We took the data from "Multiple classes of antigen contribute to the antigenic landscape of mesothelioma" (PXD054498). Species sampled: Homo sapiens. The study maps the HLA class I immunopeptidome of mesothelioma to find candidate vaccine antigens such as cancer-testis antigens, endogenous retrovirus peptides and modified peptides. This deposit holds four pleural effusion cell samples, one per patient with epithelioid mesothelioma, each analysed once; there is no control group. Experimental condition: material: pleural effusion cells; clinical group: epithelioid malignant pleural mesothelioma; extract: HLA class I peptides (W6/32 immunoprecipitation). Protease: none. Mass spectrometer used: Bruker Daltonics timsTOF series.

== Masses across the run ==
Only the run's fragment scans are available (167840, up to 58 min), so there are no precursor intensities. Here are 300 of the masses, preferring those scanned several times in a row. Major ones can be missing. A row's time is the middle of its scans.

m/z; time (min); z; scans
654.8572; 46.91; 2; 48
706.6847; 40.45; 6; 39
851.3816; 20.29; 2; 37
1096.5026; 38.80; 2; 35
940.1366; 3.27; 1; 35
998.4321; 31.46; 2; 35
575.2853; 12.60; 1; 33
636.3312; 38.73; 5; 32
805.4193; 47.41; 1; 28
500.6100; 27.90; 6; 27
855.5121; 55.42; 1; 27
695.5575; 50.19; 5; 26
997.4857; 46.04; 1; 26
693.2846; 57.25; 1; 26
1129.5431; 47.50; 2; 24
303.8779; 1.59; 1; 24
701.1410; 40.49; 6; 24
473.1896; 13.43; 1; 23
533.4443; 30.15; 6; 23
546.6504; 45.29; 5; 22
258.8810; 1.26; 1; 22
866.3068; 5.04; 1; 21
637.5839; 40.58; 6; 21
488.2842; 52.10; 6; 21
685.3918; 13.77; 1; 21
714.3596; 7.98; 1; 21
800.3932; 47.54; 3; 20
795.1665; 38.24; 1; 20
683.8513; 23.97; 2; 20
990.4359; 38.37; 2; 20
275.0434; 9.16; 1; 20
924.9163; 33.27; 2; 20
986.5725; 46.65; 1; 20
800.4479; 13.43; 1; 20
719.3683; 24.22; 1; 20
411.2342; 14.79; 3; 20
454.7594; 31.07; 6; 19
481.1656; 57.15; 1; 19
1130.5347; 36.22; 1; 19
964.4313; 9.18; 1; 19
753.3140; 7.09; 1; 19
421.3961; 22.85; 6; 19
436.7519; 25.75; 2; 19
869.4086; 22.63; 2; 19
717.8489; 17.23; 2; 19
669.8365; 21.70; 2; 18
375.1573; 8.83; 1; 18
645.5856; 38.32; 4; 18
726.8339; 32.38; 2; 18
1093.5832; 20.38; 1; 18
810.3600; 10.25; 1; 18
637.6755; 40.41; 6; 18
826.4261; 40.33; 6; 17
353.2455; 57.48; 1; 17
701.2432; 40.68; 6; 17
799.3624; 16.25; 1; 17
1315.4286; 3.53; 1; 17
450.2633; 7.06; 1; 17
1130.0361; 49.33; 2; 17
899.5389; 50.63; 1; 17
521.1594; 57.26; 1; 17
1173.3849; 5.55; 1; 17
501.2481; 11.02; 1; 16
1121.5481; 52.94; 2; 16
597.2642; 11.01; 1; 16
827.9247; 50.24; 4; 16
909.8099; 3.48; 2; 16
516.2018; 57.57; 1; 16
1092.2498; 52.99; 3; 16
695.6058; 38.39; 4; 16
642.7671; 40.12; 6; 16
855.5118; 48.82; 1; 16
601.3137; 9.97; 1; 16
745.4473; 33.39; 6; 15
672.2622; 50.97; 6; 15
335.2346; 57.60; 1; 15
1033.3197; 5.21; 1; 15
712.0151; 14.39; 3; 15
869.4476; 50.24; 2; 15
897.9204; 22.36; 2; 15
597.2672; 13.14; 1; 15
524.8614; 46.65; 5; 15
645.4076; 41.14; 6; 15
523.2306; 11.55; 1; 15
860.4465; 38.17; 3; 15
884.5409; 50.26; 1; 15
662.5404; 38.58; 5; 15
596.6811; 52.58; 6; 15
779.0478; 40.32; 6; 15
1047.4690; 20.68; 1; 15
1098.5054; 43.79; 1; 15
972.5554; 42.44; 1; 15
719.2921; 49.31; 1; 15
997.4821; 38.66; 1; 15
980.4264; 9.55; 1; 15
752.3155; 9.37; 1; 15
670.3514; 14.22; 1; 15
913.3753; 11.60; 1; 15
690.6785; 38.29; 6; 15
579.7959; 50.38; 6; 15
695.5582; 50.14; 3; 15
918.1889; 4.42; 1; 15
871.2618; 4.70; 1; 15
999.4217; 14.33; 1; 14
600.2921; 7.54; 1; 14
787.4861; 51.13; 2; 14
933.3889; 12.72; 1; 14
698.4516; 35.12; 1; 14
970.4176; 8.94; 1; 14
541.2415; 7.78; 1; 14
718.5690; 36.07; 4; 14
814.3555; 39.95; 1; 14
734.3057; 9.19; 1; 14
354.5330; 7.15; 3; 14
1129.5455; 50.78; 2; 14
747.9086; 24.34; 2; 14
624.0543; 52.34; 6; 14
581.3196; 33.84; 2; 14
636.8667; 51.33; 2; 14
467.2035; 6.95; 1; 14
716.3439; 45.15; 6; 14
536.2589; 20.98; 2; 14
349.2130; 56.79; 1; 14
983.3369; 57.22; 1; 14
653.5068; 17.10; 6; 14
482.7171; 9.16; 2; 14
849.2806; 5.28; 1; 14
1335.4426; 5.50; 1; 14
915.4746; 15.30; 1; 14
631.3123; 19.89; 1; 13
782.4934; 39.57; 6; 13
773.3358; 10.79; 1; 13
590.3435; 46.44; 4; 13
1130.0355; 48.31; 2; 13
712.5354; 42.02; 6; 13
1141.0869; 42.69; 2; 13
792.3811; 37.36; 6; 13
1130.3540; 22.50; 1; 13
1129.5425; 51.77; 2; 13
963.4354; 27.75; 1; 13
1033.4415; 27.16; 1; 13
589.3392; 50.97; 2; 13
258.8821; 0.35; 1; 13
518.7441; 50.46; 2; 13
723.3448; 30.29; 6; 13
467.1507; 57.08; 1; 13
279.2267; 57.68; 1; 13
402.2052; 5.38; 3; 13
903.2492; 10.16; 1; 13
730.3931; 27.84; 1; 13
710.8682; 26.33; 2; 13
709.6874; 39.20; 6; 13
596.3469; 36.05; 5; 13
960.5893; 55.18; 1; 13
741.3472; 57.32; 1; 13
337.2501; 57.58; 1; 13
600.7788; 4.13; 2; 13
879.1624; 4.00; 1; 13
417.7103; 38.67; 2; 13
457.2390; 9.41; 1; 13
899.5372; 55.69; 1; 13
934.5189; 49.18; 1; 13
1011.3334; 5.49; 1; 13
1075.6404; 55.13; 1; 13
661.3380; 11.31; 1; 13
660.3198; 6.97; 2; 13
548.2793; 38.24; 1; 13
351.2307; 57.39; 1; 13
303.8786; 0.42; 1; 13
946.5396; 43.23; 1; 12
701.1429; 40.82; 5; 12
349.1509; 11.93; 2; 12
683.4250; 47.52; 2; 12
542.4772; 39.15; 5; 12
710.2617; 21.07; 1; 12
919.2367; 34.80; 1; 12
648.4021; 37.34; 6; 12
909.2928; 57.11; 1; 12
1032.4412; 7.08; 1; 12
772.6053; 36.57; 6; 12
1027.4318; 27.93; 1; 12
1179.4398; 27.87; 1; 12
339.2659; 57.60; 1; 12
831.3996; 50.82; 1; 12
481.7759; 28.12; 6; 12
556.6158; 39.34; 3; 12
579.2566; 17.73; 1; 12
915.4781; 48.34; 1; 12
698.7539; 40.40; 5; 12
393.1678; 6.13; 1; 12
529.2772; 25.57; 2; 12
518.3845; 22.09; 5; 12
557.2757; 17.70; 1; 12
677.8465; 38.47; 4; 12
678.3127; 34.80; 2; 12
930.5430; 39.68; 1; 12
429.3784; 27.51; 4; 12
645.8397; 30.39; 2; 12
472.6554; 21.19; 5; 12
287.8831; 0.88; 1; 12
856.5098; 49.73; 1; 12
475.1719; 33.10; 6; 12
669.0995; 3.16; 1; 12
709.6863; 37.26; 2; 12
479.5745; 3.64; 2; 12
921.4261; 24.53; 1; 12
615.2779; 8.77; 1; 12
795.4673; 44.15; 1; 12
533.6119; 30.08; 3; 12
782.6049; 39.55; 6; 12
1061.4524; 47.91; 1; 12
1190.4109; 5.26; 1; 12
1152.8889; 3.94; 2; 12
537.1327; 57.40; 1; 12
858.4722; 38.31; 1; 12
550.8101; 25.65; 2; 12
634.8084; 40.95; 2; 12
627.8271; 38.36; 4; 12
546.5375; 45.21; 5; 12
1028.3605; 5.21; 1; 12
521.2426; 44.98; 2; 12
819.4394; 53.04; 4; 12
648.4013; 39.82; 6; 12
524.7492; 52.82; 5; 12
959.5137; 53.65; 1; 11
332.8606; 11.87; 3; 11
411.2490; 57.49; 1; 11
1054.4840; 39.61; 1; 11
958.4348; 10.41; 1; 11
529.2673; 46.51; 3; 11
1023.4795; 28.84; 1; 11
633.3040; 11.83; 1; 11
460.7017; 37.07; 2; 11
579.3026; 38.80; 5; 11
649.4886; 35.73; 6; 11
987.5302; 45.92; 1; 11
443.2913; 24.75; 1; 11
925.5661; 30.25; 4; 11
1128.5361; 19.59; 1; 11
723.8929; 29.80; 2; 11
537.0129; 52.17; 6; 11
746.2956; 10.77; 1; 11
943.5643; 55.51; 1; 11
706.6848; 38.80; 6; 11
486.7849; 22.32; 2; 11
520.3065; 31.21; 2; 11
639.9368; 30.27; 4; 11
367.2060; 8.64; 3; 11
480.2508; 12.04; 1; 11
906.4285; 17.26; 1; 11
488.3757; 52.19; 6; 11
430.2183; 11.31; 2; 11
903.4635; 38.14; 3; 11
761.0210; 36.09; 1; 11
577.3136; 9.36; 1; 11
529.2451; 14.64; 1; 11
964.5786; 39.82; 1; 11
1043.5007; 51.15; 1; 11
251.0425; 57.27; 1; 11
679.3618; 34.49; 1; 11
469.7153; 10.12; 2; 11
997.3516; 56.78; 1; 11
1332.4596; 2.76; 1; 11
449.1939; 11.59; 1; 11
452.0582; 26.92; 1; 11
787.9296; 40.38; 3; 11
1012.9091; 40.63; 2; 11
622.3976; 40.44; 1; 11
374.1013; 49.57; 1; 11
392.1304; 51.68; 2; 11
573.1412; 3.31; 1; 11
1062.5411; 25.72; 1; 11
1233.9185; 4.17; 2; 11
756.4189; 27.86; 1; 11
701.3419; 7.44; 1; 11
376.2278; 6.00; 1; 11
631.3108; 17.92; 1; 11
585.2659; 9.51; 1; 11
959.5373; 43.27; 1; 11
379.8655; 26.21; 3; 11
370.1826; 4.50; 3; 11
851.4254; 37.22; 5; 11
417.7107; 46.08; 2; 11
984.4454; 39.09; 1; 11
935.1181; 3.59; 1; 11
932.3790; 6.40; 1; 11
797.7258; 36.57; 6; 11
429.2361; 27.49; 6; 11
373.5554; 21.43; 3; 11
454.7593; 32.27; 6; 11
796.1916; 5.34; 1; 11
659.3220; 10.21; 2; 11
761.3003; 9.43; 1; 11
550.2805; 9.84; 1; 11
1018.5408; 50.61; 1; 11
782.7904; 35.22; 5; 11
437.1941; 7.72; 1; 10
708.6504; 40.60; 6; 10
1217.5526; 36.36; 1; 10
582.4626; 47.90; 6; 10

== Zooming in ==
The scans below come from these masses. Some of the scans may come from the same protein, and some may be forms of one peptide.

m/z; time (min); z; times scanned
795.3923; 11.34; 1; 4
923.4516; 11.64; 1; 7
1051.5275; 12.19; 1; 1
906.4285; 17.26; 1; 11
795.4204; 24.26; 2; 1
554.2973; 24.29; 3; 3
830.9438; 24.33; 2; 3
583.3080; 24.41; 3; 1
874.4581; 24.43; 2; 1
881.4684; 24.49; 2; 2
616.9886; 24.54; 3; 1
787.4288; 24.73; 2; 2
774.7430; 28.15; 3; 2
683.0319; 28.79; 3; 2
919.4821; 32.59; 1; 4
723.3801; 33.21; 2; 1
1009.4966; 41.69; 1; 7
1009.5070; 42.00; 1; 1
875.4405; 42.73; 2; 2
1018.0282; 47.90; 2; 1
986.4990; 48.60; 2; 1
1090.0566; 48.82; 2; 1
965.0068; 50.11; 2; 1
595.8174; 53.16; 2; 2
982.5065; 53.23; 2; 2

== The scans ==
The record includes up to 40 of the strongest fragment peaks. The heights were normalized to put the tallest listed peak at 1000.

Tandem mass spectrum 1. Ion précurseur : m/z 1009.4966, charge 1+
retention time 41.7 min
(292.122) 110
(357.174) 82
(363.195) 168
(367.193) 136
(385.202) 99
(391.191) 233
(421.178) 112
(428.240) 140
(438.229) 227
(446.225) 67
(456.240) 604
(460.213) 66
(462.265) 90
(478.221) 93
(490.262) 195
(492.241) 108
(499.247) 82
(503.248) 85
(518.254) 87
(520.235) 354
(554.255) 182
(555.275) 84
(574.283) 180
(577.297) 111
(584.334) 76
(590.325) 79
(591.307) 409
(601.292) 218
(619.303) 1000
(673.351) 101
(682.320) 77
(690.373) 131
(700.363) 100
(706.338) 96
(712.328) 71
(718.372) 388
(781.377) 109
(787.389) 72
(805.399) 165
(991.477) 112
What it could be:
  EVVGAYVSW (99%)
Protein: Exportin-T (XPOT, O43592)
Assigned peaks: y2 292.122, y3 391.191, y4 554.255, y6 682.320, y7 781.377, b4 385.202, b5 456.240, b6 619.303, b7 718.372, b8 805.399, b4-H2O 367.193, b5-H2O 438.229, b6-H2O 601.292, b7-H2O 700.363, b8-H2O 787.389, a5 428.240, a6 591.307, a7 690.373, prec-H2O 991.477

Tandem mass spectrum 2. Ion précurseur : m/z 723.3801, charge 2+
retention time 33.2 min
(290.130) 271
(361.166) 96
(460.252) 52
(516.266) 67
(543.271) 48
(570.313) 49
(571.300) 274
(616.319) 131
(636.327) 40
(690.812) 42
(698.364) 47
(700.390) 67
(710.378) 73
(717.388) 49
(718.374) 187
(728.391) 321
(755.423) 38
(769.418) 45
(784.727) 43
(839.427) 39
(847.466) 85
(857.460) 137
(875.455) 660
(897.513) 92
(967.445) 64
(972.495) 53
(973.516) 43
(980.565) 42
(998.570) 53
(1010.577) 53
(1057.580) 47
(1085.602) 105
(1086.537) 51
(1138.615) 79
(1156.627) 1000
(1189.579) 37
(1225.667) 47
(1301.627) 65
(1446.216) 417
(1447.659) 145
What it could be:
  ASTKGPSVFPLAPSS (90%)
Protein: Immunoglobulin gamma-1 heavy chain (P0DOX5) (or a close relative)
Assigned peaks: y3 290.130, y4 361.166, y6 571.300, y7 718.374, b8 728.391, b9 875.455, b10 972.495, b11 1085.602, b12 1156.627, y7-H2O 700.390, b8-H2O 710.378, b9-H2O 857.460, b12-H2O 1138.615, b12-NH3++ 570.313, a9 847.466

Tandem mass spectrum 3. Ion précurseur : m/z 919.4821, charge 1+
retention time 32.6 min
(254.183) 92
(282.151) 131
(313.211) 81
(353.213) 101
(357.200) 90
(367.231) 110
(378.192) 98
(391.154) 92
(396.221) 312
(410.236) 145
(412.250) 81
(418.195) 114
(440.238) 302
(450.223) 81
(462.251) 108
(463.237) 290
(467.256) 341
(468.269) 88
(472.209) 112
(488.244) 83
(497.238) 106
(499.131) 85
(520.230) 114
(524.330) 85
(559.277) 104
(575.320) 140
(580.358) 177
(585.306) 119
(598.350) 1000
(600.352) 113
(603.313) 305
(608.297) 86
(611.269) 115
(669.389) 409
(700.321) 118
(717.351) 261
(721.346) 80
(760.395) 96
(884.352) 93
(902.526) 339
What it could be:
  YSAPAINAI (90%)
Protein: Oxysterol-binding protein-related protein 3 (OSBPL3, Q9H4L5)
Assigned peaks: y6 598.350, y7 669.389, b6 603.313, b7 717.351, y4-H2O 412.250, b5-H2O 472.209, b6-H2O 585.306, b7-NH3 700.321, a6 575.320, internal-APAI 353.213, internal-PAIN 396.221, internal-PAINA 467.256

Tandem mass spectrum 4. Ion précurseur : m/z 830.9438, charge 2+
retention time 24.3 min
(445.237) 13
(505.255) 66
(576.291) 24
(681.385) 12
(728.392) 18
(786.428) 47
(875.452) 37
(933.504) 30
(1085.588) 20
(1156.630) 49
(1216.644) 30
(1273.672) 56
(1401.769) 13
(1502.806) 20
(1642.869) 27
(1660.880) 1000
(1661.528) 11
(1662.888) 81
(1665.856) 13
Against scan 2, this peptide measures about 215.13 Da heavier. The peaks in common include scan 2's b8, b9, b11 and b12. Shifted by that mass: scan 2's y3 to 505.255 (y5 here), y4 to 576.291 (y6 here), y6 to 786.428 (y8 here), y7 to 933.504 (y9 here).
What it could be:
  ASTKGPSVFPLAPSSKS (99%)
Protein: Immunoglobulin gamma-1 heavy chain (P0DOX5) (or a close relative)
Assigned peaks: y5 505.255, y6 576.291, y8 786.428, y9 933.504, y12 1216.644, y13 1273.672, y14 1401.769, y15 1502.806, b5 445.237, b8 728.392, b9 875.452, b11 1085.588, b12 1156.630, prec 1660.880

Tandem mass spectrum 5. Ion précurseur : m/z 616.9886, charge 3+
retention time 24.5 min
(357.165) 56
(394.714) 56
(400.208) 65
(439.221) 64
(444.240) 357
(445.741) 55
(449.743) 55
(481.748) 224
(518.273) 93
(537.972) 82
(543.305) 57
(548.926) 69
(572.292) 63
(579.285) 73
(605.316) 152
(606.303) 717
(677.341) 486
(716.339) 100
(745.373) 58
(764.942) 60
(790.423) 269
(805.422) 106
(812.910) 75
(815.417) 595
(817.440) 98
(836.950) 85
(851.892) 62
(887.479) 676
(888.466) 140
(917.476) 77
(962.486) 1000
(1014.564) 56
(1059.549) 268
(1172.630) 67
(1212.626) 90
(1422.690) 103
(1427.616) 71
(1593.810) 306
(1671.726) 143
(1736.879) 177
What it could be:
  SASTKGPSVFPLAPSSKST (90%)
Protein: Immunoglobulin gamma-1 heavy chain (P0DOX5)
Assigned peaks: y6 606.303, y7 677.341, y8 790.423, y9 887.479, y9++ 444.240, b8 716.339, b9 815.417, b10 962.486, b10++ 481.748, b11 1059.549, b12 1172.630, y17-H2O++ 836.950

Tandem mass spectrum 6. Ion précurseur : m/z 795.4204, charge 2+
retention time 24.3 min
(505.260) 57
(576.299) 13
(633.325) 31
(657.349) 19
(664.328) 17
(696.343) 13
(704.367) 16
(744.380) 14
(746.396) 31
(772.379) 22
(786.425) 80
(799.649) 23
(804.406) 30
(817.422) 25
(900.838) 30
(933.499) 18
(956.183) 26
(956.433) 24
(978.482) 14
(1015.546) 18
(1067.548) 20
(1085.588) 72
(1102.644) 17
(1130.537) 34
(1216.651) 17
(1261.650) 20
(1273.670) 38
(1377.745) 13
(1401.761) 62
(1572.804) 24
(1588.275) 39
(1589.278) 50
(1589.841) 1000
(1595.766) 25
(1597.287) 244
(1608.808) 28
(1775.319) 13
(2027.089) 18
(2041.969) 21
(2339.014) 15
Relative to scan 4, this peptide measures about 71.05 Da lighter. Shared peaks include scan 4's y5, y6, y8, y9, y12, y13 and y14. Moved by the same mass: that scan's b8 to 657.349 (b7 here), b9 to 804.406 (b8 here), b12 to 1085.588 (b11 here).
What it could be:
  STKGPSVFPLAPSSKS (90%)
Protein: Immunoglobulin gamma-1 heavy chain (P0DOX5) (or a close relative)
Assigned peaks: y5 505.260, y6 576.299, y8 786.425, y9 933.499, y12 1216.651, y13 1273.670, y14 1401.761, b7 657.349, b8 804.406, b11 1085.588, y10-NH3 1015.546, prec 1589.841

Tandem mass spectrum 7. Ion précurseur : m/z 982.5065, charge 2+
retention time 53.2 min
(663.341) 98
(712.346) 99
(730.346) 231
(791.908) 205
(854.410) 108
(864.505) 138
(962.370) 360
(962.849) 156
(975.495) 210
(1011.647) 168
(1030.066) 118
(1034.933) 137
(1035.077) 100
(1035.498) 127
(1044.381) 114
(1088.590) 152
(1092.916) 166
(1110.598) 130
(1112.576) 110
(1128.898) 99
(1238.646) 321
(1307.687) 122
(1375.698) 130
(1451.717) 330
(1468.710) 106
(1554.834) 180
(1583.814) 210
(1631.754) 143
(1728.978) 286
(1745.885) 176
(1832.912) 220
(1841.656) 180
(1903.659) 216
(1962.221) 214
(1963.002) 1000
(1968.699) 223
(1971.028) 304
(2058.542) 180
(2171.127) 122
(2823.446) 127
What it could be:
  TSGVHTFPAVLQSSGLYSL (90%)
Protein: Immunoglobulin gamma-1 heavy chain (P0DOX5) (or a close relative)
Assigned peaks: y8 854.410, b7 730.346, b11 1110.598, b12 1238.646, b13++ 663.341, b16++ 791.908, b17 1745.885, b18 1832.912, b7-H2O 712.346, b13-H2O 1307.687, b15-H2O 1451.717

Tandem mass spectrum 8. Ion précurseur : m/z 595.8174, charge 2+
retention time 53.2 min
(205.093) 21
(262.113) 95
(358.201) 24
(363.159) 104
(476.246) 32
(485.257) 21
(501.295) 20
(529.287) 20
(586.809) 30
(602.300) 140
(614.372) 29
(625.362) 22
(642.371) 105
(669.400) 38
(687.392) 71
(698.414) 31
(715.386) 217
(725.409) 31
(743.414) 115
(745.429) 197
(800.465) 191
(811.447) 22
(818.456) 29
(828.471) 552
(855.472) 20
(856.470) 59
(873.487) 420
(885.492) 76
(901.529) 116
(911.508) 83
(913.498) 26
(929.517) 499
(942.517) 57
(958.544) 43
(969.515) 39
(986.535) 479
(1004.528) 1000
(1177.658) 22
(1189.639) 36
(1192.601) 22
What it could be:
  SVMQRLLTGW (99%)
Protein: Nuclear pore complex protein Nup160 (NUP160, Q12769)
Assigned peaks: y1 205.093, y2 262.113, y3 363.159, y4 476.246, y6 745.429, y7 873.487, y8 1004.528, b5 602.300, b6 715.386, b6++ 358.201, b7 828.471, b8 929.517, b9 986.535, y7-H2O 855.472, y7-NH3 856.470, b7-NH3 811.447, b8-H2O 911.508, b9-NH3 969.515, b9-NH3++ 485.257, a6 687.392, a7 800.465, a8 901.529, a9 958.544, prec-H2O++ 586.809, internal-MQRL 529.287

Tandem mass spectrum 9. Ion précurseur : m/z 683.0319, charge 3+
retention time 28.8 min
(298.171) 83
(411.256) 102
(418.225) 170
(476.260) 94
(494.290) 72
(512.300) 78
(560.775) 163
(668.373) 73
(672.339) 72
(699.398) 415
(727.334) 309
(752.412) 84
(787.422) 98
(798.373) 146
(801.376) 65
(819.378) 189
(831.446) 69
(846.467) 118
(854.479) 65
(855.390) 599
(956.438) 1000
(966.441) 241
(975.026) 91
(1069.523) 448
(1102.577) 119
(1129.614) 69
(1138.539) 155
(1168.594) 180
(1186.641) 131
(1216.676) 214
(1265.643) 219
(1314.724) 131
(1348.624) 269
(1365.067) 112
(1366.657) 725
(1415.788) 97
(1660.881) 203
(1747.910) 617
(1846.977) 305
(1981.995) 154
What it could be:
  VTVSSASTKGPSVFPLAPSSK (99%)
Protein: Immunoglobulin gamma-1 heavy chain (P0DOX5)
Assigned peaks: y4 418.225, y7 699.398, y8 846.467, y11 1129.614, y12 1186.641, y13 1314.724, y14 1415.788, y16++ 787.422, y17 1660.881, y18 1747.910, y19 1846.977, b12 1102.577

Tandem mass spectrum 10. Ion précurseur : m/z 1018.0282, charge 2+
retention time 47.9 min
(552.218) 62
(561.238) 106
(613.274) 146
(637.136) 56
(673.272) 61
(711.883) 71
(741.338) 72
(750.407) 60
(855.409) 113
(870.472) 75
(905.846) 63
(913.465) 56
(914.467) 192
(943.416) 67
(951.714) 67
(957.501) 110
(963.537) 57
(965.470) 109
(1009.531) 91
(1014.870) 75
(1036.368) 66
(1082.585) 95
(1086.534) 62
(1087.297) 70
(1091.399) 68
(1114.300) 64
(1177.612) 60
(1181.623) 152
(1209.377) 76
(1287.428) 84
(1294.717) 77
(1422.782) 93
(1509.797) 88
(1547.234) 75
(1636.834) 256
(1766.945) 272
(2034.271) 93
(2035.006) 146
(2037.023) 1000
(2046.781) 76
What it could be:
  ALTSGVHTFPAVLQSSGLYS (90%)
Protein: Immunoglobulin gamma-1 heavy chain (P0DOX5) (or a close relative)
Assigned peaks: y6 613.274, y7 741.338, b9 914.467, b11 1082.585, b12 1181.623, b13 1294.717, b14 1422.782, b14++ 711.883, b15 1509.797, b18 1766.945, b19++ 965.470, b17-NH3 1636.834, prec-NH3++ 1009.531

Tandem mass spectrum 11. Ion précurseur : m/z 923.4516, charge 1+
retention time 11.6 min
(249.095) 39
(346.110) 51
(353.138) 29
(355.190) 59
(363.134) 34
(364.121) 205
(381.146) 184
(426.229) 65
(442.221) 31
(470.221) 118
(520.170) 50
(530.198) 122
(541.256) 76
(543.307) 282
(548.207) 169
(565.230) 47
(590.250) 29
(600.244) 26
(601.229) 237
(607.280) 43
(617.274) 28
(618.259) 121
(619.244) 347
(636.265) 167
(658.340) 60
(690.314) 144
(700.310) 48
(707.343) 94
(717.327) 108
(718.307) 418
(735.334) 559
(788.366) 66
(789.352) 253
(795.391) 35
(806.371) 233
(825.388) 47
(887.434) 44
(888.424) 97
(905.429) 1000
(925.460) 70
What it could be:
  QHDPSAVAV (99%)
Protein: Nuclear pore complex protein Nup160 (NUP160, Q12769)
Assigned peaks: y6 543.307, y8 795.391, b3 381.146, b5 565.230, b6 636.265, b7 735.334, b8 806.371, b5-NH3 548.207, b6-H2O 618.259, b6-NH3 619.244, b7-H2O 717.327, b7-NH3 718.307, b8-H2O 788.366, a7 707.343, prec-H2O 905.429, internal-PSAV 355.190, internal-PSAVA 426.229

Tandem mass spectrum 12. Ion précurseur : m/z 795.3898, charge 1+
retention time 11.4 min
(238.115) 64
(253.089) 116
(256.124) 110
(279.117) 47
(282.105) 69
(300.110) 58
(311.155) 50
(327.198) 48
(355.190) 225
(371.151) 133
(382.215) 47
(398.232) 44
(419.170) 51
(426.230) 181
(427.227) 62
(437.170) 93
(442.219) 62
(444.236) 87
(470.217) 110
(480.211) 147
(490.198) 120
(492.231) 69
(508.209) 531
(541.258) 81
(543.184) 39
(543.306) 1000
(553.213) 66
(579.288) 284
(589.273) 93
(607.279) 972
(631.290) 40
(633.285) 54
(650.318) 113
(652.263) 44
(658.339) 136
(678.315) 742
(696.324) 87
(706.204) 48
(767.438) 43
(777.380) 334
Against scan 11, this peptide measures about 128.06 Da lighter. Recurring here: that scan's y6. Shifted by that mass: scan 11's b3 to 253.089 (b2 here), b5 to 437.170 (b4 here), b6 to 508.209 (b5 here), b7 to 607.279 (b6 here), b8 to 678.315 (b7 here).
What it could be:
  HDPSAVAV (99%)
Protein: Nuclear pore complex protein Nup160 (NUP160, Q12769)
Assigned peaks: y6 543.306, y7 658.339, b2 253.089, b4 437.170, b5 508.209, b6 607.279, b7 678.315, b4-H2O 419.170, b5-H2O 490.198, b6-H2O 589.273, a5 480.211, a6 579.288, a7 650.318, prec-H2O 777.380, internal-PSA-H2O 238.115, internal-PSA 256.124, internal-DPS-H2O 282.105, internal-DPS 300.110, internal-PSAV 355.190, internal-DPSA 371.151, internal-PSAVA 426.230, internal-PSAVA iso1 427.227

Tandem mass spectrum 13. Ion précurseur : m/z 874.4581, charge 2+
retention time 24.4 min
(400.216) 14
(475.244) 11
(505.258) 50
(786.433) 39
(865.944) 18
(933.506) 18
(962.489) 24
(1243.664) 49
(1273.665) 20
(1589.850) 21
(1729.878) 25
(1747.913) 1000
Compared with scan 4, this peptide measures about 87.03 Da heavier. The peaks in common include scan 4's y5, y8, y9 and y13. Shifted by that mass: that scan's b9 to 962.489 (b10 here), b12 to 1243.664 (b13 here), y15 to 1589.850 (y16 here).
What it could be:
  SASTKGPSVFPLAPSSKS (90%)
Protein: Immunoglobulin gamma-1 heavy chain (P0DOX5)
Assigned peaks: y5 505.258, y8 786.433, y9 933.506, y13 1273.665, y16 1589.850, b5 475.244, b10 962.489, b13 1243.664, prec-NH3++ 865.944, prec 1747.913

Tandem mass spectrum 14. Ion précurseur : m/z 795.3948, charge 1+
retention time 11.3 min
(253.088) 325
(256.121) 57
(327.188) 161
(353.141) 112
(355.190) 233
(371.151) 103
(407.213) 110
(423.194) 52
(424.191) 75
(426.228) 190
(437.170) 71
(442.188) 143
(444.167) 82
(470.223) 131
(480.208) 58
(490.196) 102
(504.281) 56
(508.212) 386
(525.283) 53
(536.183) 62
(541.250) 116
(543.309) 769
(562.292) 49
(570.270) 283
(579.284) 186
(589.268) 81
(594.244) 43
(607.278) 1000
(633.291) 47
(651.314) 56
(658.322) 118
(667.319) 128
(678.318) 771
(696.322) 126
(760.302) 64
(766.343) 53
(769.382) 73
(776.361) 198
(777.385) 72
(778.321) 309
Same precursor as scan 12 and at about the same time. Shared peaks include that scan's b2, b4, b5, b6, b7 and y6.
What it could be:
  HDPSAVAV (99%)
Protein: Nuclear pore complex protein Nup160 (NUP160, Q12769)
Assigned peaks: y6 543.309, y7 658.322, b2 253.088, b4 437.170, b5 508.212, b6 607.278, b7 678.318, y6-H2O 525.283, b5-H2O 490.196, b6-H2O 589.268, a6 579.284, prec-H2O 777.385, internal-PSAV 355.190, internal-DPSA 371.151, internal-PSAVA 426.228

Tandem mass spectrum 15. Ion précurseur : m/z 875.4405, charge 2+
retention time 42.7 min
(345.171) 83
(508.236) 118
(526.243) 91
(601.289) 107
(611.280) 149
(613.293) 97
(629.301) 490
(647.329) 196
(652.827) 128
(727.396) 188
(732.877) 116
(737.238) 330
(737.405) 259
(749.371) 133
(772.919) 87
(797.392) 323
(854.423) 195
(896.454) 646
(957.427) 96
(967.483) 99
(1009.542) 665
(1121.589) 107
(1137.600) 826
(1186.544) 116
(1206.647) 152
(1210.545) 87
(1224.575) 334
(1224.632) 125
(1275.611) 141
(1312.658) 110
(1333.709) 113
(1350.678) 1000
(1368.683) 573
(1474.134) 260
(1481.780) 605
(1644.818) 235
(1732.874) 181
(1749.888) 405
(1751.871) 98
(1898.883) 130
Relative to scan 10, this peptide measures about 285.18 Da lighter. Shifted by that mass: scan 10's b9 to 629.301 (b6 here), b11 to 797.392 (b8 here), b12 to 896.454 (b9 here), b13 to 1009.542 (b10 here), b14 to 1137.600 (b11 here).
What it could be:
  SGVHTFPAVLQSSGLYS (99%)
Protein: Immunoglobulin gamma-1 heavy chain (P0DOX5) (or a close relative)
Assigned peaks: y5 526.243, y8 854.423, y11 1121.589, b6 629.301, b8 797.392, b9 896.454, b10 1009.542, b11 1137.600, b12 1224.632, b14 1368.683, b15 1481.780, b16 1644.818, y5-H2O 508.236, b13-H2O++ 647.329, b14-H2O 1350.678, b15-NH3++ 732.877, prec 1749.888, internal-SSGL 345.171

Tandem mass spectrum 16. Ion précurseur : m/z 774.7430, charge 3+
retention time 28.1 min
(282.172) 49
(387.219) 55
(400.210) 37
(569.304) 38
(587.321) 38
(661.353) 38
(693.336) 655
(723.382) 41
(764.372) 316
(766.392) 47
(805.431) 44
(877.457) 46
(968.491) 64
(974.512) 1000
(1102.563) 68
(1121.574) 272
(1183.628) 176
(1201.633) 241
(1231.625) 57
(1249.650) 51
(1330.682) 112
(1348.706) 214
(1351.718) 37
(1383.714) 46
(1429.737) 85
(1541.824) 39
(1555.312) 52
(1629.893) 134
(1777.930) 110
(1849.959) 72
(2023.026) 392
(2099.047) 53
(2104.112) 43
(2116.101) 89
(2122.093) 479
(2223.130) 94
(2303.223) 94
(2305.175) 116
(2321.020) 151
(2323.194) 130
Against scan 9, the neutral mass is about 275.13 Da heavier. Recurring here: that scan's b12. Shifted by that mass: scan 9's y7 to 974.512 (y10 here), y18 to 2023.026 (y21 here), y19 to 2122.093 (y22 here).
What it could be:
  VTVSSASTKGPSVFPLAPSSKSTS (99%)
Protein: Immunoglobulin gamma-1 heavy chain (P0DOX5)
Assigned peaks: y7 693.336, y8 764.372, y9 877.457, y10 974.512, y11 1121.574, y18 1777.930, y20++ 968.491, y21 2023.026, y22 2122.093, y23 2223.130, b4 387.219, b12 1102.563, b13 1201.633, b14 1348.706, b15++ 723.382, b17 1629.893, b22 2116.101, y22-H2O 2104.112, b13-H2O 1183.628, b14-H2O 1330.682, b16-NH3 1541.824, b22-NH3 2099.047, internal-PSSK 400.210

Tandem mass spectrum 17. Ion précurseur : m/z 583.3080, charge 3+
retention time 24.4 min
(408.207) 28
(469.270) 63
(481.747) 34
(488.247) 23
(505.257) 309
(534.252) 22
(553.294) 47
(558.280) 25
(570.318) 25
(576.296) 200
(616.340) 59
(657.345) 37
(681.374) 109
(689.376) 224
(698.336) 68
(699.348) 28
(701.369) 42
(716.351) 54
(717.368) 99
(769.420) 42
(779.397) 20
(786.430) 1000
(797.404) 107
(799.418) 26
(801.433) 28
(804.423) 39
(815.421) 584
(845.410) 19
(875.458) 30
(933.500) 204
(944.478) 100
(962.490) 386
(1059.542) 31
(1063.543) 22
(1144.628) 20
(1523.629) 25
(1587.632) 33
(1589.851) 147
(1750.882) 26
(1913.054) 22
Same neutral mass as scan 13, in a different charge state and at about the same time. Recurring here: scan 13's b10, y5, y8, y9 and y16.
What it could be:
  SASTKGPSVFPLAPSSKS (99%)
Protein: Immunoglobulin gamma-1 heavy chain (P0DOX5)
Assigned peaks: y4 408.207, y5 505.257, y6 576.296, y7 689.376, y8 786.430, y9 933.500, y16 1589.851, b8 716.351, b9 815.421, b10 962.490, b10++ 481.747, b11 1059.542, y6-H2O 558.280, b8-H2O 698.336, b9-H2O 797.404, b10-H2O 944.478, internal-PLAPSS 553.294, b8-H2O iso1 699.348

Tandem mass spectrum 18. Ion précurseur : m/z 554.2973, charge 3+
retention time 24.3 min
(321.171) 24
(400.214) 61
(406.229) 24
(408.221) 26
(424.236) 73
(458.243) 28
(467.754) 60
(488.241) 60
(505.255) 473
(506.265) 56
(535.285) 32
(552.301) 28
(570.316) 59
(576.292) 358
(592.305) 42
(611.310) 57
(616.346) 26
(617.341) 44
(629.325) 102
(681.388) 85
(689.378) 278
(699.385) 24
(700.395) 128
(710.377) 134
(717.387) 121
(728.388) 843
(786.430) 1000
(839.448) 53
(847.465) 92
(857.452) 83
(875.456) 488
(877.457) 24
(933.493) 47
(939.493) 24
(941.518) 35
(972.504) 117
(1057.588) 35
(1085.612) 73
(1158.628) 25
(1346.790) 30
Same neutral mass as scan 4, in a different charge state and at about the same time. Recurring here: that scan's b8, b9, b11, y5, y6, y8 and y9.
What it could be:
  ASTKGPSVFPLAPSSKS (99%)
Protein: Immunoglobulin gamma-1 heavy chain (P0DOX5) (or a close relative)
Assigned peaks: y3 321.171, y5 505.255, y6 576.292, y7 689.378, y8 786.430, y9 933.493, b7 629.325, b8 728.388, b9 875.456, b10 972.504, b11 1085.612, y5-NH3 488.241, y9-H2O++ 458.243, b7-H2O 611.310, b8-H2O 710.377, b9-H2O 857.452, b12-NH3++ 570.316, a8 700.395, a9 847.465, a11 1057.588, internal-PSSK 400.214, y5 iso1 506.265

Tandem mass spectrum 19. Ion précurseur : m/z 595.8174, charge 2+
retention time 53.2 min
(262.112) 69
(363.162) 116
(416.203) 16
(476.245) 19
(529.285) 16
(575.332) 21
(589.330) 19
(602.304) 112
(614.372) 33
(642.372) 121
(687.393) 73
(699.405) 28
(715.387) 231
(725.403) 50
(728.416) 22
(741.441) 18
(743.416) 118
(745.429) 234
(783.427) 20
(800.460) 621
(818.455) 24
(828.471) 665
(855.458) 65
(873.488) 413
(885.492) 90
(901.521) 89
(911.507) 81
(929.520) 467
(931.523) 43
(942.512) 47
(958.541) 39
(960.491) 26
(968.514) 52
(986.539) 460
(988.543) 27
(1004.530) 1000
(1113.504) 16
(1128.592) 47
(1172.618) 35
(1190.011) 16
Same precursor as scan 8 and at about the same time. Recurring here: that scan's b7, b8, b9, y3, y4, y6, y7 and y8.
What it could be:
  SVMQRLLTGW (99%)
Protein: Nuclear pore complex protein Nup160 (NUP160, Q12769)
Assigned peaks: y3 363.162, y4 476.245, y5 589.330, y6 745.429, y7 873.488, y8 1004.530, b5 602.304, b6 715.387, b7 828.471, b8 929.520, b9 986.539, b8-H2O 911.507, a6 687.393, a8 901.521, a9 958.541, internal-MQR 416.203, internal-MQRL 529.285

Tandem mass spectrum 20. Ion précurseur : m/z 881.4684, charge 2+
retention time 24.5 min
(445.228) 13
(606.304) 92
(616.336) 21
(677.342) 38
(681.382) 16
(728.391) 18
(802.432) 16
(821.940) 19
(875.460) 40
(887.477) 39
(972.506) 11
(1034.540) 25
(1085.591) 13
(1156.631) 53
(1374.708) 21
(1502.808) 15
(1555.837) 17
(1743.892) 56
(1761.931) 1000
Relative to scan 5, the neutral mass is about 87.02 Da lighter. Recurring here: that scan's y6, y7 and y9. Moved by the same mass: that scan's b9 to 728.391 (b8 here), b10 to 875.460 (b9 here), b11 to 972.506 (b10 here), b12 to 1085.591 (b11 here).
What it could be:
  ASTKGPSVFPLAPSSKST (99%)
Protein: Immunoglobulin gamma-1 heavy chain (P0DOX5) (or a close relative)
Assigned peaks: y6 606.304, y7 677.342, y9 887.477, y10 1034.540, y14 1374.708, y15 1502.808, y16++ 802.432, b8 728.391, b9 875.460, b10 972.506, b11 1085.591, b12 1156.631, b16 1555.837, b17++ 821.940, prec 1761.931

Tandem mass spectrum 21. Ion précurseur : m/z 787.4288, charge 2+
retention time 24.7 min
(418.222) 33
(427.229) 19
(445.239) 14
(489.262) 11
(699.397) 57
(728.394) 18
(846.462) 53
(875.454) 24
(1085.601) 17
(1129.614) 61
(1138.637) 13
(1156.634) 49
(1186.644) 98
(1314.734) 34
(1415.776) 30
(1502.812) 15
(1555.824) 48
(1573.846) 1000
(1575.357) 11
Compared with scan 18, this peptide measures about 87.03 Da lighter. Recurring here: scan 18's b8, b9 and b11. Moved by the same mass: scan 18's y5 to 418.222 (y4 here), y6 to 489.262 (y5 here), y8 to 699.397 (y7 here), y9 to 846.462 (y8 here).
What it could be:
  ASTKGPSVFPLAPSSK (99%)
Protein: Immunoglobulin gamma-1 heavy chain (P0DOX5) (or a close relative)
Assigned peaks: y4 418.222, y5 489.262, y7 699.397, y8 846.462, y11 1129.614, y12 1186.644, y13 1314.734, y14 1415.776, y15 1502.812, b5 445.239, b8 728.394, b9 875.454, b11 1085.601, b12 1156.634, b5-H2O 427.229, b12-H2O 1138.637, prec 1573.846

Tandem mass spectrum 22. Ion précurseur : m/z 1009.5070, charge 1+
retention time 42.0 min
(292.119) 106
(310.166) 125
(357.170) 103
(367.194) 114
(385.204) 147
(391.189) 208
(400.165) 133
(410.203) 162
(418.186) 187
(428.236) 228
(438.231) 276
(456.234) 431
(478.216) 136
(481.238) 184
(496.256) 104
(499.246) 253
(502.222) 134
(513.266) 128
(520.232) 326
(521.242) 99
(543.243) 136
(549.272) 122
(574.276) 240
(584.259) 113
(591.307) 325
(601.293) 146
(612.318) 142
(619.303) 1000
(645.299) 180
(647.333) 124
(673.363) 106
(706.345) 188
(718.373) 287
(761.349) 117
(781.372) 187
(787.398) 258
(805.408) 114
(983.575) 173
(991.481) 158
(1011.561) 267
Same precursor as scan 1 and at about the same time. The peaks in common include that scan's b4, b5, b6, b7, b8, y2, y3 and y7.
What it could be:
  EVVGAYVSW (90%)
Protein: Exportin-T (XPOT, O43592)
Assigned peaks: y2 292.119, y3 391.189, y7 781.372, b4 385.204, b5 456.234, b6 619.303, b7 718.373, b8 805.408, b4-H2O 367.194, b5-H2O 438.231, b6-H2O 601.293, b8-H2O 787.398, a6 591.307, prec-H2O 991.481

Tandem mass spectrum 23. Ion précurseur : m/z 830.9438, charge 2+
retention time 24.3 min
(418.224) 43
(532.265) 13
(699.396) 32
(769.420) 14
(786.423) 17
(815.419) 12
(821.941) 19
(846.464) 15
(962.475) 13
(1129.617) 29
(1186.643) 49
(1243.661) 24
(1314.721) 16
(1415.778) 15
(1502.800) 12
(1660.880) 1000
Against scan 13, this peptide measures about 87.03 Da lighter. Recurring here: scan 13's b10 and b13. Moved by the same mass: that scan's y5 to 418.224 (y4 here), y8 to 699.396 (y7 here), y9 to 846.464 (y8 here), y13 to 1186.643 (y12 here), y16 to 1502.800 (y15 here).
What it could be:
  SASTKGPSVFPLAPSSK (99%)
Protein: Immunoglobulin gamma-1 heavy chain (P0DOX5)
Assigned peaks: y4 418.224, y7 699.396, y8 846.464, y11 1129.617, y12 1186.643, y13 1314.721, y14 1415.778, y15 1502.800, b6 532.265, b9 815.419, b10 962.475, b13 1243.661, prec-H2O++ 821.941, prec 1660.880

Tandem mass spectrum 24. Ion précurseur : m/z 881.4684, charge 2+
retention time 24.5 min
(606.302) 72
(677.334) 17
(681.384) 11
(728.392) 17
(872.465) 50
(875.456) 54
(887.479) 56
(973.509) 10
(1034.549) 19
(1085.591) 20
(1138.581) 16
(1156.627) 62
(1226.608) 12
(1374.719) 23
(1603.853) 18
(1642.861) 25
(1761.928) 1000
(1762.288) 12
Same precursor as scan 20 and at about the same time. Shared peaks include that scan's b9, b11, b12, y6, y7, y9, y10 and y14.
What it could be:
  ASTKGPSVFPLAPSSKST (90%)
Protein: Immunoglobulin gamma-1 heavy chain (P0DOX5) (or a close relative)
Assigned peaks: y6 606.302, y7 677.334, y9 887.479, y10 1034.549, y14 1374.719, y16 1603.853, b8 728.392, b9 875.456, b11 1085.591, b12 1156.627, b17 1642.861, prec-H2O++ 872.465, prec 1761.928

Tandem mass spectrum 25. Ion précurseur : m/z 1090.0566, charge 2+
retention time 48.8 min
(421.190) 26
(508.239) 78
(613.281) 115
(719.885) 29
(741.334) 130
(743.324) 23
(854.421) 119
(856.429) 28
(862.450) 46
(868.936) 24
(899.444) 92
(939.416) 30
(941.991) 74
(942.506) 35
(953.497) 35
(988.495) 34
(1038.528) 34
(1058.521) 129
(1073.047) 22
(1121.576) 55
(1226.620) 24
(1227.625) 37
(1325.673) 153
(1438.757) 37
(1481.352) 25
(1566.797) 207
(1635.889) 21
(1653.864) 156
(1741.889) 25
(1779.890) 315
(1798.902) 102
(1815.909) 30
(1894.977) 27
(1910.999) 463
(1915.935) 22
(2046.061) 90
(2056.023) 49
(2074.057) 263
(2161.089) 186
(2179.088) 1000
Compared with scan 10, the neutral mass is about 144.06 Da heavier. The peaks in common include that scan's y6 and y7. Shifted by that mass: scan 10's b9 to 1058.521 (b11 here), b11 to 1226.620 (b13 here), b12 to 1325.673 (b14 here), b13 to 1438.757 (b15 here), b15 to 1653.864 (b17 here).
What it could be:
  SGALTSGVHTFPAVLQSSGLYS (90%)
Protein: Immunoglobulin gamma-1 heavy chain (P0DOX5) (or a close relative)
Assigned peaks: y6 613.281, y7 741.334, y8 854.421, y9 953.497, y11 1121.576, b11 1058.521, b13 1226.620, b14 1325.673, b15 1438.757, b15++ 719.885, b16 1566.797, b17 1653.864, b19++ 899.444, b20 1910.999, b21 2074.057, y5-H2O 508.239, b18-NH3++ 862.450, b19-H2O 1779.890, b21-H2O 2056.023, a21 2046.061, prec 2179.088

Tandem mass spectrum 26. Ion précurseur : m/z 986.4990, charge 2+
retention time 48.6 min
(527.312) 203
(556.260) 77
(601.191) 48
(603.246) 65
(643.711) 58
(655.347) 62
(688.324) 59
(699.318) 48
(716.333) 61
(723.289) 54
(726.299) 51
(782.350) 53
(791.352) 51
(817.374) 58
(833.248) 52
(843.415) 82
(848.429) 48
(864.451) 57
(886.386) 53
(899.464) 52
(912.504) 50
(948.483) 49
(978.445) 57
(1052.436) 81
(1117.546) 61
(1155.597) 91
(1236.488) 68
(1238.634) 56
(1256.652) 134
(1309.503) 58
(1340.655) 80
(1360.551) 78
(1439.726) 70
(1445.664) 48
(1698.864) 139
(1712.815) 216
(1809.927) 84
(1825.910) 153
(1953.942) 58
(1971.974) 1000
What it could be:
  SWNSGALTSGVHTFPAVLQ (90%)
Protein: Immunoglobulin gamma-1 heavy chain (P0DOX5) (or a close relative)
Assigned peaks: y5 527.312, y11 1155.597, y12 1256.652, y17 1698.864, b6 603.246, b7 716.333, b8 817.374, b14 1445.664, b17 1712.815, b18 1825.910, y12-H2O 1238.634, b9-H2O 886.386, prec 1971.974

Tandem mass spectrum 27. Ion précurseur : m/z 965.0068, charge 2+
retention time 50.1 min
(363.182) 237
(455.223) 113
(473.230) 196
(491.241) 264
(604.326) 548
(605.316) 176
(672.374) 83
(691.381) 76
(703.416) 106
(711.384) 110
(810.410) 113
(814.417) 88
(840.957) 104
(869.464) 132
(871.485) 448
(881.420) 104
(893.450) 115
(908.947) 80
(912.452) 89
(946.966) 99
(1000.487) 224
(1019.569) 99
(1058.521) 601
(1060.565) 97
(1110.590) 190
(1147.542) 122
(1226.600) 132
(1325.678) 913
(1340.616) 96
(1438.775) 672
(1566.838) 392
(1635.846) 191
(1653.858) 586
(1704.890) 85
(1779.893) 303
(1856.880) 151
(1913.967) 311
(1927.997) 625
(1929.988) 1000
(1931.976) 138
Against scan 25, the neutral mass is about 250.10 Da lighter. The peaks in common include that scan's b11, b13, b14, b15 and b17. Shifted by that mass: that scan's y6 to 363.182 (y4 here), y7 to 491.241 (y5 here), y8 to 604.326 (y6 here), y11 to 871.485 (y9 here).
What it could be:
  SGALTSGVHTFPAVLQSSGL (90%)
Protein: Immunoglobulin gamma-1 heavy chain (P0DOX5) (or a close relative)
Assigned peaks: y4 363.182, y5 491.241, y6 604.326, y7 703.416, y9 871.485, b9 810.410, b11 1058.521, b13 1226.600, b14 1325.678, b15 1438.775, b16 1566.838, b17 1653.858, y5-H2O 473.230, b10-H2O 893.450, b17-H2O 1635.846, b19-H2O 1779.893

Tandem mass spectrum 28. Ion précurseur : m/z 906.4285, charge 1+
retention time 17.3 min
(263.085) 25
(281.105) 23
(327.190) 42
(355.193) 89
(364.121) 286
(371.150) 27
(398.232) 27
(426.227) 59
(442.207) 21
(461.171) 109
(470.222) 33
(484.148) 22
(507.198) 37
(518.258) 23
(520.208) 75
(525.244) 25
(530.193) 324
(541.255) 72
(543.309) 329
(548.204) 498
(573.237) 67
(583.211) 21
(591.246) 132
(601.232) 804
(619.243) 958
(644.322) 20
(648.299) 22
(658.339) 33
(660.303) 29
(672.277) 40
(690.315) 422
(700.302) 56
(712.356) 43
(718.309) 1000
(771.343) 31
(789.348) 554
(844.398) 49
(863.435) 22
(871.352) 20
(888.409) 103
Relative to scan 11, this peptide measures about 17.02 Da lighter. The peaks in common include that scan's y6. Shifted by that mass: that scan's b3 to 364.121, b5 to 548.204, b6 to 619.243, b7 to 718.309, b8 to 789.348.
What it could be:
  [-17.0265]-QHDPSAVAV (99%)
Protein: Nuclear pore complex protein Nup160 (NUP160, Q12769)
Assigned peaks: y6 543.309, y7 658.339, b3 364.121, b4 461.171, b5 548.204, b6 619.243, b7 718.309, b8 789.348, b5-H2O 530.193, b6-H2O 601.232, b7-H2O 700.302, b8-H2O 771.343, a5 520.208, a6 591.246, a7 690.315, prec-H2O 888.409, internal-PSAV 355.193, internal-DPSA 371.150, internal-PSAVA 426.227

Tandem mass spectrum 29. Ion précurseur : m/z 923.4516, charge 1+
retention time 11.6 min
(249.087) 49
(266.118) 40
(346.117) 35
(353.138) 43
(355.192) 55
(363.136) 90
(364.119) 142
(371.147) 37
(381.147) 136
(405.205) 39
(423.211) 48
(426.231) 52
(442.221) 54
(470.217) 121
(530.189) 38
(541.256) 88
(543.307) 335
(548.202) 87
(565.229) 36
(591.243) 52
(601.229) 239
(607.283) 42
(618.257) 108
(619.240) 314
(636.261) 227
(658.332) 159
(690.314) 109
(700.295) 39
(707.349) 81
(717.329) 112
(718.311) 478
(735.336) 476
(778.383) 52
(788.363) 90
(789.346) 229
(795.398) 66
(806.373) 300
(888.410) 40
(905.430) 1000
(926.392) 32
Same precursor as scan 11 and at about the same time. The peaks in common include scan 11's b3, b5, b6, b7, b8, y6 and y8.
What it could be:
  QHDPSAVAV (99%)
Protein: Nuclear pore complex protein Nup160 (NUP160, Q12769)
Assigned peaks: y6 543.307, y7 658.332, y8 795.398, b2 266.118, b3 381.147, b5 565.229, b6 636.261, b7 735.336, b8 806.373, b5-NH3 548.202, b6-H2O 618.257, b6-NH3 619.240, b7-H2O 717.329, b7-NH3 718.311, b8-H2O 788.363, b8-NH3 789.346, a8 778.383, prec-H2O 905.430, internal-PSAV 355.192, internal-DPSA 371.147, internal-PSAVA 426.231

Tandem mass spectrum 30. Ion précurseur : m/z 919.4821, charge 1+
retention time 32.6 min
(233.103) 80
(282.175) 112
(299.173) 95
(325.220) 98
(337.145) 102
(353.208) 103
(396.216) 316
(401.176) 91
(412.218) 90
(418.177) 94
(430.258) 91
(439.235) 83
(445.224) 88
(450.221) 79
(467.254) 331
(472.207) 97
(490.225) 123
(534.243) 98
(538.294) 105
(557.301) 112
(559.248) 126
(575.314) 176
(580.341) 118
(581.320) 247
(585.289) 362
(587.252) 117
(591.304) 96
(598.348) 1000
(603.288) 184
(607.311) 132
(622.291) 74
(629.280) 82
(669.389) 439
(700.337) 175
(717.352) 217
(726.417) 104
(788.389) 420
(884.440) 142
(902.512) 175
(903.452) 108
Same precursor as scan 3 and at about the same time. Shared peaks include scan 3's b7, y6 and y7.
What it could be:
  YSAPAINAI (95%)
Protein: Oxysterol-binding protein-related protein 3 (OSBPL3, Q9H4L5)
Assigned peaks: y4 430.258, y6 598.348, y7 669.389, b5 490.225, b7 717.352, b8 788.389, y3-H2O 299.173, y6-NH3 581.320, b4-H2O 401.176, internal-PAI 282.175, internal-PAIN 396.216, internal-PAINA 467.254

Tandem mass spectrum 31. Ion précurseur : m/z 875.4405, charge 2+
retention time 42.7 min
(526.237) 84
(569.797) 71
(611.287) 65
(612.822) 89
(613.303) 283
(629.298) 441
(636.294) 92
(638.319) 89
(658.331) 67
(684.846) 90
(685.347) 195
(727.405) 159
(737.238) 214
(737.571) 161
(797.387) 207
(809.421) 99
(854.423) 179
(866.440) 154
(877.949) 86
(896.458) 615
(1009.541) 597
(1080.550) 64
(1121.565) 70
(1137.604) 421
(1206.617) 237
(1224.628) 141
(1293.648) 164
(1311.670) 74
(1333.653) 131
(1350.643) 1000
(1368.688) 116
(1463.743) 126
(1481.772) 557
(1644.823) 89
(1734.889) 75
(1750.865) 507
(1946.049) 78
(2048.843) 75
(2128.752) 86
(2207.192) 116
Same precursor as scan 15 and at about the same time. The peaks in common include that scan's b11, b12, b14, b15, b16, y5, y8 and y11.
What it could be:
  SGVHTFPAVLQSSGLYS (99%)
Protein: Immunoglobulin gamma-1 heavy chain (P0DOX5) (or a close relative)
Assigned peaks: y5 526.237, y8 854.423, y11 1121.565, b6 629.298, b8 797.387, b9 896.458, b10 1009.541, b11 1137.604, b12 1224.628, b12++ 612.822, b13 1311.670, b14 1368.688, b14++ 684.846, b15 1481.772, b16 1644.823, b6-H2O 611.287, b12-H2O 1206.617, b13-H2O 1293.648, b14-H2O 1350.643, b15-H2O 1463.743, prec-H2O++ 866.440

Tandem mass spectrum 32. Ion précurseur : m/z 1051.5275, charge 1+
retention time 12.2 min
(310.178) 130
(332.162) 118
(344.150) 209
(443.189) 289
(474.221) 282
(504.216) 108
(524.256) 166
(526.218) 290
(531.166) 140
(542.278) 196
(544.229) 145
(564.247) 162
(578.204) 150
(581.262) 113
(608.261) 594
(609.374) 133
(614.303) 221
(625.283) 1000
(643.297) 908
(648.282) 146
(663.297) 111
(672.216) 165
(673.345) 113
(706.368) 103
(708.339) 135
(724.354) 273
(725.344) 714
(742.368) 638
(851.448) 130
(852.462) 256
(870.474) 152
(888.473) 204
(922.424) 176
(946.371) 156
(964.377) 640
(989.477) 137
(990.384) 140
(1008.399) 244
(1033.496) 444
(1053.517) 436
What it could be:
  AENQTVVKY (99%)
Protein: Nuclear pore complex protein Nup160 (NUP160, Q12769)
Assigned peaks: y2 310.178, y5 609.374, y7 851.448, b4 443.189, b5 544.229, b6 643.297, b7 742.368, b8 870.474, b5-H2O 526.218, b6-H2O 625.283, b7-H2O 724.354, b7-NH3 725.344, b8-H2O 852.462, prec-H2O 1033.496, internal-NQT 344.150

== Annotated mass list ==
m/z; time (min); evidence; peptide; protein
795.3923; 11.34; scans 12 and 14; HDPSAVAV; NUP160
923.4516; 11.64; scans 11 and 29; QHDPSAVAV; NUP160
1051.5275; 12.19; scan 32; AENQTVVKY; NUP160
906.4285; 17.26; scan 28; [-17.0265]-QHDPSAVAV; NUP160
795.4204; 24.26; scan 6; STKGPSVFPLAPSSKS; Immunoglobulin gamma-1 heavy chain (P0DOX5) (or a close relative)
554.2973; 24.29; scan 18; ASTKGPSVFPLAPSSKS; Immunoglobulin gamma-1 heavy chain (P0DOX5) (or a close relative)
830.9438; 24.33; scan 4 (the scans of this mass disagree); ASTKGPSVFPLAPSSKS; Immunoglobulin gamma-1 heavy chain (P0DOX5) (or a close relative)
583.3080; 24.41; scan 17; SASTKGPSVFPLAPSSKS; Immunoglobulin gamma-1 heavy chain (P0DOX5)
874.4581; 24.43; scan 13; SASTKGPSVFPLAPSSKS; Immunoglobulin gamma-1 heavy chain (P0DOX5)
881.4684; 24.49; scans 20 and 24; ASTKGPSVFPLAPSSKST; Immunoglobulin gamma-1 heavy chain (P0DOX5) (or a close relative)
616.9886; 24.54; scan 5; SASTKGPSVFPLAPSSKST; Immunoglobulin gamma-1 heavy chain (P0DOX5)
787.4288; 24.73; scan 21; ASTKGPSVFPLAPSSK; Immunoglobulin gamma-1 heavy chain (P0DOX5) (or a close relative)
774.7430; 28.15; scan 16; VTVSSASTKGPSVFPLAPSSKSTS; Immunoglobulin gamma-1 heavy chain (P0DOX5)
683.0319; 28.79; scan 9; VTVSSASTKGPSVFPLAPSSK; Immunoglobulin gamma-1 heavy chain (P0DOX5)
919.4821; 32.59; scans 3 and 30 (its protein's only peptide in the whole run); YSAPAINAI; OSBPL3 (rests on one peptide)
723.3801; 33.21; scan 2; ASTKGPSVFPLAPSS; Immunoglobulin gamma-1 heavy chain (P0DOX5) (or a close relative)
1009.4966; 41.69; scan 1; EVVGAYVSW; XPOT
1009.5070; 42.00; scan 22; EVVGAYVSW; XPOT
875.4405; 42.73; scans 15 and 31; SGVHTFPAVLQSSGLYS; Immunoglobulin gamma-1 heavy chain (P0DOX5) (or a close relative)
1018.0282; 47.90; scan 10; ALTSGVHTFPAVLQSSGLYS; Immunoglobulin gamma-1 heavy chain (P0DOX5) (or a close relative)
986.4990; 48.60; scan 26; SWNSGALTSGVHTFPAVLQ; Immunoglobulin gamma-1 heavy chain (P0DOX5) (or a close relative)
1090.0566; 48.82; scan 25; SGALTSGVHTFPAVLQSSGLYS; Immunoglobulin gamma-1 heavy chain (P0DOX5) (or a close relative)
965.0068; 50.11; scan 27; SGALTSGVHTFPAVLQSSGL; Immunoglobulin gamma-1 heavy chain (P0DOX5) (or a close relative)
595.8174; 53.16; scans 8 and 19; SVMQRLLTGW; NUP160
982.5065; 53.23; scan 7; TSGVHTFPAVLQSSGLYSL; Immunoglobulin gamma-1 heavy chain (P0DOX5) (or a close relative)

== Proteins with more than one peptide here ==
- Scans 2, 4, 5, 6, 7, 9, 10, 13, 15, 16, 17, 18, 20, 21, 23, 24, 25, 26, 27 and 31: 16 peptides of Immunoglobulin gamma-1 heavy chain (P0DOX5). These scans cover residues 115-138 and 159-184 of its 449 residues. 11 of the peptides could also come from a close relative.
- Scans 8, 11, 12, 14, 19, 28, 29 and 32: 4 peptides of Nuclear pore complex protein Nup160 (NUP160, Q12769). These scans cover residues 261-270, 413-421 and 1198-1206 of its 1436 residues.